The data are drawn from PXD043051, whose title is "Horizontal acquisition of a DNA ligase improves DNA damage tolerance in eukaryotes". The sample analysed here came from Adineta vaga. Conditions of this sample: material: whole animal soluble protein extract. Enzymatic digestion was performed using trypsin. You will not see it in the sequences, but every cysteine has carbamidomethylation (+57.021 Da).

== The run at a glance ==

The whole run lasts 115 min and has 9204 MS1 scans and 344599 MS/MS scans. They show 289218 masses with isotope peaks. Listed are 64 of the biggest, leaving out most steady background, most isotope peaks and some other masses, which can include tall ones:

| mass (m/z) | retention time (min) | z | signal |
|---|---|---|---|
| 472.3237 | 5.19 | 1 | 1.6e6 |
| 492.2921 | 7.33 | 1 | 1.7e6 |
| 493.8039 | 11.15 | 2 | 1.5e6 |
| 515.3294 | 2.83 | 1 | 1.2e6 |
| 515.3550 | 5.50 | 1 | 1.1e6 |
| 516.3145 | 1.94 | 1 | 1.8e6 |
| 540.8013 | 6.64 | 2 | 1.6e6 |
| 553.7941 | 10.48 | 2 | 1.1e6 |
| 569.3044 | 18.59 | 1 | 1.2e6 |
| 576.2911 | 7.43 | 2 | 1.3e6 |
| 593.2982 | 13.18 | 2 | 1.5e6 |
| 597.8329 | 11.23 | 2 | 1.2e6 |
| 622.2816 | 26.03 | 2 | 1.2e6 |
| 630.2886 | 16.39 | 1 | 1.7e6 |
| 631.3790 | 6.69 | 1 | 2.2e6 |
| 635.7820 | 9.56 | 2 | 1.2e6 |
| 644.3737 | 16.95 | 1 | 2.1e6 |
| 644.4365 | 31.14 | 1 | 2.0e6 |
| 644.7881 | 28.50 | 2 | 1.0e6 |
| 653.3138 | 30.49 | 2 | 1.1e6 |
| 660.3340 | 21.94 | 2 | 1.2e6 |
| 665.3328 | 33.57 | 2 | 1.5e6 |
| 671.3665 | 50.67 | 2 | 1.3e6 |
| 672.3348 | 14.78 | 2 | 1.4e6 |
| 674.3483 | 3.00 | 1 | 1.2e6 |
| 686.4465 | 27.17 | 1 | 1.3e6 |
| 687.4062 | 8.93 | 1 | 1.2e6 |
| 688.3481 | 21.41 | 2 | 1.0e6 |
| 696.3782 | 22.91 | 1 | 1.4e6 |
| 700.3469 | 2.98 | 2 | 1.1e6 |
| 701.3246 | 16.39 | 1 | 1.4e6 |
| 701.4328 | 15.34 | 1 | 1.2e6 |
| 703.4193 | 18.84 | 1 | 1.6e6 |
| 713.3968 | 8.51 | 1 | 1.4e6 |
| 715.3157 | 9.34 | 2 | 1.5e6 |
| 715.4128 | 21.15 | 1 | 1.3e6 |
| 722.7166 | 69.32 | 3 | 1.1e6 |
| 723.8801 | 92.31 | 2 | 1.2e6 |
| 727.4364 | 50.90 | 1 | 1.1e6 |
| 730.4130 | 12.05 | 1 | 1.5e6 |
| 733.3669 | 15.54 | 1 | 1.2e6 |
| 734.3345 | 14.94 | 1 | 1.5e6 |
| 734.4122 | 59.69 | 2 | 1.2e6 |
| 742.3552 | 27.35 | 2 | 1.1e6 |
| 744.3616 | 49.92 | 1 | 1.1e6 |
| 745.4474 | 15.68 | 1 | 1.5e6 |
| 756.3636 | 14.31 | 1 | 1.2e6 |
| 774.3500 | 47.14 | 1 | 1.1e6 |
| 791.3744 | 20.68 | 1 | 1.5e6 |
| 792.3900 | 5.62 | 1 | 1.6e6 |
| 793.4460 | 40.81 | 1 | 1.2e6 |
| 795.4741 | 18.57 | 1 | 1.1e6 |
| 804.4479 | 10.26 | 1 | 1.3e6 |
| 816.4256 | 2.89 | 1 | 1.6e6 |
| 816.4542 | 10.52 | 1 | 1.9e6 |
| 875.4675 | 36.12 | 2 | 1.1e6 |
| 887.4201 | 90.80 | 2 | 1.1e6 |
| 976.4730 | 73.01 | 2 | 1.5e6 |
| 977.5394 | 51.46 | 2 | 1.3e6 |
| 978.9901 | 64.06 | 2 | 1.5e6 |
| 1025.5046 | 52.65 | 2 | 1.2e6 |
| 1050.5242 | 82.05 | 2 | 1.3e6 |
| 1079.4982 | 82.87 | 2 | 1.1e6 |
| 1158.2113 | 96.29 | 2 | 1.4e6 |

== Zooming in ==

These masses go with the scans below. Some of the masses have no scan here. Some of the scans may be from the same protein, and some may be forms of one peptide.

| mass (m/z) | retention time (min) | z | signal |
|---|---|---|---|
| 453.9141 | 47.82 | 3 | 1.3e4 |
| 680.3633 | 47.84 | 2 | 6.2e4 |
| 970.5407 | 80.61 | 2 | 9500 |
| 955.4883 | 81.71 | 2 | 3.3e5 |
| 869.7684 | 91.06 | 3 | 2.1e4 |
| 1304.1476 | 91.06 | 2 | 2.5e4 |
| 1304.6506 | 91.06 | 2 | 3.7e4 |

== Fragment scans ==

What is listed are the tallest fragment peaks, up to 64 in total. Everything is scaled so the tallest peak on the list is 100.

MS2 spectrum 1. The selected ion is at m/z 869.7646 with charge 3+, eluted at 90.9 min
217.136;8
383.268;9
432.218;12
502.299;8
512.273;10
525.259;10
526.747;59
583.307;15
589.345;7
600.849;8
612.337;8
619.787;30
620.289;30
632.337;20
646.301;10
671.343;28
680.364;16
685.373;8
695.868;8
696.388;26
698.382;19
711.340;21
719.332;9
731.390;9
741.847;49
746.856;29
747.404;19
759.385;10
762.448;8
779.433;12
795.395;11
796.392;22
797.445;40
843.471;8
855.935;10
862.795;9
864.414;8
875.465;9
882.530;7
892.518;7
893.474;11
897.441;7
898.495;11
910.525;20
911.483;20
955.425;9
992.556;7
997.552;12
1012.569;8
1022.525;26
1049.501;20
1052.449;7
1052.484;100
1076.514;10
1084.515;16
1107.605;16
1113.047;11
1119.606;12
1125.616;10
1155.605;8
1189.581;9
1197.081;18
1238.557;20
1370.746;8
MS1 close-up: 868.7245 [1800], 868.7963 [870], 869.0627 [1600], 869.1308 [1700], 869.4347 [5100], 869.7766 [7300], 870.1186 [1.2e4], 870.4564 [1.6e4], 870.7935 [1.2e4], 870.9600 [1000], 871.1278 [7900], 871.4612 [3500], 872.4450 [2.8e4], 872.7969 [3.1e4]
Labelled peaks:
  632.337 y5
  795.395 y6
  955.425 y7
  1052.484 y8
  526.747 y8^2
  1238.557 y9
  619.787 y9^2
  741.847 y11^2
  1197.081 y20^2
  512.273 b5
  698.382 b7
  797.445 b8
  910.525 b9
  997.552 b10
  1125.616 b11
  680.364 b7-18
  779.433 b8-18
  892.518 b9-18
  1107.605 b11-18
  882.530 a9
  583.307 internal PEASVV
  620.289 y9^2 iso1
ID: TLPEASVVISQPFWPCYLDQTR
Chance of being right: 99%
Source protein: a variant or close relative of Formate dehydrogenase (XAT740_LOCUS43015, A0A815X3E6, Adineta ricciae)

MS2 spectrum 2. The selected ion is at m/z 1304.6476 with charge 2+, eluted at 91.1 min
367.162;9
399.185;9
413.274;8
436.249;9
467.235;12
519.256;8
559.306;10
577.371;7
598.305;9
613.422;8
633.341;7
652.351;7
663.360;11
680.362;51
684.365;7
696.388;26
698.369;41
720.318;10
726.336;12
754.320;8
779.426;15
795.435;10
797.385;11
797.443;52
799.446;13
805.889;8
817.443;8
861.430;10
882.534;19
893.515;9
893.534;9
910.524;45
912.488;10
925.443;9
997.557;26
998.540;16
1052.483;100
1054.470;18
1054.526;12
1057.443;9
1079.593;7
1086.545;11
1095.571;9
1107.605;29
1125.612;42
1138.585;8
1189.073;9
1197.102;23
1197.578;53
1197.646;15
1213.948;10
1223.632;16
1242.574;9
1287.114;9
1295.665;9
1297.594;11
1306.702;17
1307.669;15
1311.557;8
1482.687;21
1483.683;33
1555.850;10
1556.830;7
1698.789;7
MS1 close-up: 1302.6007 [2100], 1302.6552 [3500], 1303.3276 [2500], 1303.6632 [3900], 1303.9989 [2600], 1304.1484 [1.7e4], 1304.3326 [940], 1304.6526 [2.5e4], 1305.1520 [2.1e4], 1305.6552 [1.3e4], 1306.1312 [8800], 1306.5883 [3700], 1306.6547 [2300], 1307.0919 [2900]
Labelled peaks:
  519.256 y4
  1052.483 y8
  1482.687 y11
  805.889 y12^2
  1197.102 y20^2
  698.369 b7
  797.443 b8
  910.524 b9
  997.557 b10
  1125.612 b11
  680.362 b7-18
  779.426 b8-18
  1107.605 b11-18
  882.534 a9
  1483.683 y11 iso1
ID: TLPEASVVISQPFWPCYLDQTR with an M+1 precursor
Chance of being right: 85%
Other possibilities: other (prob. 15%)
Source protein: a variant or close relative of Formate dehydrogenase (XAT740_LOCUS43015, A0A815X3E6, Adineta ricciae)

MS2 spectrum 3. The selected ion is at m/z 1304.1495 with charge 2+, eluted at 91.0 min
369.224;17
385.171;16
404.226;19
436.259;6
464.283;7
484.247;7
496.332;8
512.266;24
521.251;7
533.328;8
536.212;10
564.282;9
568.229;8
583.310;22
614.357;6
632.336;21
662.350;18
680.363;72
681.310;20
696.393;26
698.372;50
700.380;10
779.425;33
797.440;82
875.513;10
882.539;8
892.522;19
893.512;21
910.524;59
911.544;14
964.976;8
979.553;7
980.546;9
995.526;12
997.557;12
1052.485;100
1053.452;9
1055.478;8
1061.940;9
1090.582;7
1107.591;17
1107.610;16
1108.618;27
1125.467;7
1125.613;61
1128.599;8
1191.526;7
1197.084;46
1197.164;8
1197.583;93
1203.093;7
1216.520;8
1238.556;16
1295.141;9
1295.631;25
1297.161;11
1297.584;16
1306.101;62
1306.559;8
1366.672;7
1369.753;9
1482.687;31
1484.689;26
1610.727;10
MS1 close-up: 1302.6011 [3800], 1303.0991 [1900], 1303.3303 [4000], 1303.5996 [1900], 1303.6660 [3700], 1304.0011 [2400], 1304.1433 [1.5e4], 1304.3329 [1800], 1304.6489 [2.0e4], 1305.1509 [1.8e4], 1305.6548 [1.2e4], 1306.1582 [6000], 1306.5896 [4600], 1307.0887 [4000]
Same neutral mass as scan 1, at another charge and at about the same time. The peaks in common include scan 1's b8, b9, b10, b11, y5, y8, y9 and y20^2.
Labelled peaks:
  404.226 y3
  632.336 y5
  1052.485 y8
  1238.556 y9
  1482.687 y11
  1610.727 y12
  1197.084 y20^2
  512.266 b5
  698.372 b7
  797.440 b8
  910.524 b9
  997.557 b10
  1125.613 b11
  680.363 b7-18
  779.425 b8-18
  892.522 b9-18
  979.553 b10-18
  1107.610 b11-18
  1295.141 precursor-18^2
  1295.631 precursor-17^2
  385.171 internal PEAS
  583.310 internal PEASVV
  1197.583 y20^2 iso1
ID: TLPEASVVISQPFWPCYLDQTR
Chance of being right: 99%
Source protein: a variant or close relative of Formate dehydrogenase (XAT740_LOCUS43015, A0A815X3E6, Adineta ricciae)

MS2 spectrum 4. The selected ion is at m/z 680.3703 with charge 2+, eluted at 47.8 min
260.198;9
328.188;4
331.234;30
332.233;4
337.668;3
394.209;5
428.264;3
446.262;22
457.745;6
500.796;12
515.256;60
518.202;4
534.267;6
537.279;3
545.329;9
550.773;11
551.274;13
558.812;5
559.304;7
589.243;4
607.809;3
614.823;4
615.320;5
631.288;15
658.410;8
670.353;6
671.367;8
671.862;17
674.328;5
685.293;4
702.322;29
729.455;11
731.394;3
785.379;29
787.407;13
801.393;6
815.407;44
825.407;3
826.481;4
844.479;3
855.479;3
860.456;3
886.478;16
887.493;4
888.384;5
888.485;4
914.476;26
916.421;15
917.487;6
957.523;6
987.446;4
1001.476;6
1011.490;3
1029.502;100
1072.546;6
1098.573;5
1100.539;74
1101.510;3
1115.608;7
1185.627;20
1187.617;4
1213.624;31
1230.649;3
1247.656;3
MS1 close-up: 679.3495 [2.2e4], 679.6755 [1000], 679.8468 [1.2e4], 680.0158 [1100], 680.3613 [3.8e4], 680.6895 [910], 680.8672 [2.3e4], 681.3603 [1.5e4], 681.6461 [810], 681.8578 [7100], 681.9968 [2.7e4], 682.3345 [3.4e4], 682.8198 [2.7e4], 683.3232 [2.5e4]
Labelled peaks:
  260.198 y2
  331.234 y3
  446.262 y4
  545.329 y5
  658.410 y6
  729.455 y7
  844.479 y8
  500.796 y9^2
  1115.608 y10
  631.288 b5
  702.322 b6
  815.407 b7
  914.476 b8
  457.745 b8^2
  1029.502 b9
  515.256 b9^2
  1100.539 b10
  550.773 b10^2
  1213.624 b11
  1098.573 y10-17
  614.823 y11-18^2
  615.320 y11-17^2
  685.293 b6-17
  1011.490 b9-18
  674.328 a6
  886.478 a8
  1072.546 a10
  1185.627 a11
  671.367 precursor-18^2
  671.862 precursor-17^2
  328.188 internal LVD
  518.202 internal MDRD
  551.274 b10^2 iso1
ID: IMDRDALVDAIK
Chance of being right: 99%
Source protein: a variant or close relative of Formate dehydrogenase (XAT740_LOCUS43015, A0A815X3E6, Adineta ricciae)

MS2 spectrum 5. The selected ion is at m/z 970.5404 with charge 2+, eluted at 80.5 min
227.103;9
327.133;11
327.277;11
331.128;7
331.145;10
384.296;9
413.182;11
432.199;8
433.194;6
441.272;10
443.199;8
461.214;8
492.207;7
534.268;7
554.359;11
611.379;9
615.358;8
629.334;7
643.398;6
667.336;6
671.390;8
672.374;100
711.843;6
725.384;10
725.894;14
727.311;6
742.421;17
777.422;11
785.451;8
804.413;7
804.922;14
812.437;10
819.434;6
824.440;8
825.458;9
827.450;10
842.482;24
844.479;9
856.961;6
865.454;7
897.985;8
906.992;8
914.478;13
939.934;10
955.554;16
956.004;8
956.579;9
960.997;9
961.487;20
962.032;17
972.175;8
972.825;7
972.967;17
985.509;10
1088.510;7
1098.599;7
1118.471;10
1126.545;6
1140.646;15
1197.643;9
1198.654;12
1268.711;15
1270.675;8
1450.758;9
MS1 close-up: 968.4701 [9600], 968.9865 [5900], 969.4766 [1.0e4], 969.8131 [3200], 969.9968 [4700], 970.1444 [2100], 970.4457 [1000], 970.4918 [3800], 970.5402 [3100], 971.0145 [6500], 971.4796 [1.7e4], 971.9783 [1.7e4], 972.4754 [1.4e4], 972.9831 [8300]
Labelled peaks:
  672.374 y5
  785.451 y6
  842.482 y7
  955.554 y8
  1140.646 y10
  671.390 b6
  914.478 b8
  985.509 b9
  1098.599 b10
  1268.711 b12
  825.458 y7-17
  897.985 y16-17^2
  327.277 a3
  643.398 a6
  962.032 precursor-17^2
  331.145 internal LGC
  413.182 internal PEW
ID: KILGCVENALGLPEWIK
Chance of being right: 90%
Source protein: Formate dehydrogenase (XAT740_LOCUS43015, A0A815X3E6, Adineta ricciae)

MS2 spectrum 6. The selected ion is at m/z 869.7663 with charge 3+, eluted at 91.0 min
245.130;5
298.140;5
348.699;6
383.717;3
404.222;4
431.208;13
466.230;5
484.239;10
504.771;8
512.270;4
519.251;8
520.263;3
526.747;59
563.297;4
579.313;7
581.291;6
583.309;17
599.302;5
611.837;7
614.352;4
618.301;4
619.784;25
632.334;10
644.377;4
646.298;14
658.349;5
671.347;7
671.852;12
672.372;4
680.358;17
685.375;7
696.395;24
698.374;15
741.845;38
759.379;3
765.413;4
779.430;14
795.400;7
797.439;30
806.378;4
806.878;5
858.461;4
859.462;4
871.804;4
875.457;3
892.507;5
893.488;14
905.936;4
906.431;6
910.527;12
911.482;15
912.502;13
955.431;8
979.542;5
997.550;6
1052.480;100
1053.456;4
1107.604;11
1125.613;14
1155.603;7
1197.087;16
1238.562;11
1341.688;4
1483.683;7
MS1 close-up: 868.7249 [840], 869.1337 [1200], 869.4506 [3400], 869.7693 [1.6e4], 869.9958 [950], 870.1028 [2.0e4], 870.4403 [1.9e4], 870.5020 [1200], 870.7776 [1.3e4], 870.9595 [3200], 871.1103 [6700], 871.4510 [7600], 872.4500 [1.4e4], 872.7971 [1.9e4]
The same precursor as scan 1 and at about the same time. The peaks in common include that scan's y6, y7, y8, y8^2, y9, y9^2, y11^2 and y20^2.
Labelled peaks:
  404.222 y3
  519.251 y4
  632.334 y5
  795.400 y6
  955.431 y7
  1052.480 y8
  526.747 y8^2
  1238.562 y9
  619.784 y9^2
  741.845 y11^2
  905.936 y14^2
  1197.087 y20^2
  512.270 b5
  599.302 b6
  698.374 b7
  797.439 b8
  910.527 b9
  997.550 b10
  1125.613 b11
  581.291 b6-18
  680.358 b7-18
  779.430 b8-18
  892.507 b9-18
  979.542 b10-18
  1107.604 b11-18
  245.130 internal PF
  298.140 internal PEA
  431.208 internal PFW
  484.239 internal PEASV
  583.309 internal PEASVV
  906.431 y14^2 iso1
ID: TLPEASVVISQPFWPCYLDQTR
Chance of being right: 99%
Source protein: a variant or close relative of Formate dehydrogenase (XAT740_LOCUS43015, A0A815X3E6, Adineta ricciae)

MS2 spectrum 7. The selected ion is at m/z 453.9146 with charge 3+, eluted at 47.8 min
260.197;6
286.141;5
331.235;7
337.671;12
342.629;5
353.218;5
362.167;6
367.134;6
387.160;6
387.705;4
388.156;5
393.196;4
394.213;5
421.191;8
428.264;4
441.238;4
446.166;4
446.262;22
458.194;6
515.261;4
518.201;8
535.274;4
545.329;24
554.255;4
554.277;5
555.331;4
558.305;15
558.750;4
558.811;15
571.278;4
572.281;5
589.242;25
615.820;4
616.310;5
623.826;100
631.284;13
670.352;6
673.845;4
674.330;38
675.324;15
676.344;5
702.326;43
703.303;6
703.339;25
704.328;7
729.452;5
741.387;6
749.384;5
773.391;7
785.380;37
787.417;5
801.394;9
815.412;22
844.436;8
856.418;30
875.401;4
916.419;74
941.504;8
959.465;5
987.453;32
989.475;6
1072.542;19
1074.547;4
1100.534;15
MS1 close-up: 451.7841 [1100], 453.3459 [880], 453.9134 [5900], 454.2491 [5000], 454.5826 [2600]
Same neutral mass as scan 4, in a different charge state and at about the same time. Recurring here: that scan's b7, b9^2, b10, y2, y3, y4, y5 and y7.
Labelled peaks:
  260.197 y2
  331.235 y3
  446.262 y4
  545.329 y5
  729.452 y7
  558.305 y10^2
  623.826 y11^2
  631.284 b5
  702.326 b6
  815.412 b7
  515.261 b9^2
  1100.534 b10
  674.330 a6
  787.417 a7
  1072.542 a10
  286.141 internal VDA
  387.160 internal DRD
  518.201 internal MDRD
  558.811 y10^2 iso1
ID: IMDRDALVDAIK
Chance of being right: 99%
Source protein: a variant or close relative of Formate dehydrogenase (XAT740_LOCUS43015, A0A815X3E6, Adineta ricciae)

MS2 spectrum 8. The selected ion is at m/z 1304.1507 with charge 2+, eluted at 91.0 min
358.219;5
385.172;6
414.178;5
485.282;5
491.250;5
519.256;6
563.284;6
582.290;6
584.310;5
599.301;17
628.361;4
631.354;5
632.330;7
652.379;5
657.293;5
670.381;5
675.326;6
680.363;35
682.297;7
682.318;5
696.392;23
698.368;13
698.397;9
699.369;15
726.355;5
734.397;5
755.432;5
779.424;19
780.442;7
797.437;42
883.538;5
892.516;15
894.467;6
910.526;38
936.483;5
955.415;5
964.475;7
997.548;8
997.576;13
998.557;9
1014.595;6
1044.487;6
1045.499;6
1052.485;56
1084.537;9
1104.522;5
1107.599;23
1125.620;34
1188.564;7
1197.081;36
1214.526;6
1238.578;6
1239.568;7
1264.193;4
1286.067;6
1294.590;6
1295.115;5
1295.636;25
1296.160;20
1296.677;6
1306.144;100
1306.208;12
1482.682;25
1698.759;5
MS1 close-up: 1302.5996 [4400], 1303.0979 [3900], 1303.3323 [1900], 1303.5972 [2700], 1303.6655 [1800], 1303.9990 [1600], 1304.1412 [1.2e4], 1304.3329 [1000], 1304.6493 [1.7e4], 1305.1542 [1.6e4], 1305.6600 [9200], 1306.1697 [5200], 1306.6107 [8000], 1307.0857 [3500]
Same precursor as scan 3 and at about the same time. The peaks in common include that scan's b9, b10, b11, y5, y8, y9, y11 and y20^2.
Labelled peaks:
  519.256 y4
  632.330 y5
  955.415 y7
  1052.485 y8
  1238.578 y9
  1482.682 y11
  1197.081 y20^2
  599.301 b6
  698.368 b7
  797.437 b8
  910.526 b9
  997.548 b10
  1125.620 b11
  1188.564 y20-17^2
  680.363 b7-18
  779.424 b8-18
  892.516 b9-18
  1107.599 b11-18
  1295.636 precursor-17^2
  385.172 internal PEAS
  998.557 b10 iso1
ID: TLPEASVVISQPFWPCYLDQTR
Chance of being right: 99%
Source protein: a variant or close relative of Formate dehydrogenase (XAT740_LOCUS43015, A0A815X3E6, Adineta ricciae)

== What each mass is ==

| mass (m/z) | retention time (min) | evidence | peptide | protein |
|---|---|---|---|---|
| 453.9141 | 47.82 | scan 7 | IMDRDALVDAIK | a variant or close relative of Formate dehydrogenase (A0A815X3E6) |
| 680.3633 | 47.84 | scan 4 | IMDRDALVDAIK | a variant or close relative of Formate dehydrogenase (A0A815X3E6) |
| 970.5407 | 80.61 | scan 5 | KILGCVENALGLPEWIK | Formate dehydrogenase (A0A815X3E6) |
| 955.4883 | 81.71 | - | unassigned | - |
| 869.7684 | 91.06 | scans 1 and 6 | TLPEASVVISQPFWPCYLDQTR | a variant or close relative of Formate dehydrogenase (A0A815X3E6) |
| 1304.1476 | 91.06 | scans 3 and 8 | TLPEASVVISQPFWPCYLDQTR | a variant or close relative of Formate dehydrogenase (A0A815X3E6) |
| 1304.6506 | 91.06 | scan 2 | TLPEASVVISQPFWPCYLDQTR with an M+1 precursor | a variant or close relative of Formate dehydrogenase (A0A815X3E6) |

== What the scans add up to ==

- Scans 1, 2, 3, 4, 5, 6, 7 and 8: 3 peptides of Formate dehydrogenase (XAT740_LOCUS43015, A0A815X3E6, Adineta ricciae) or of its close relatives.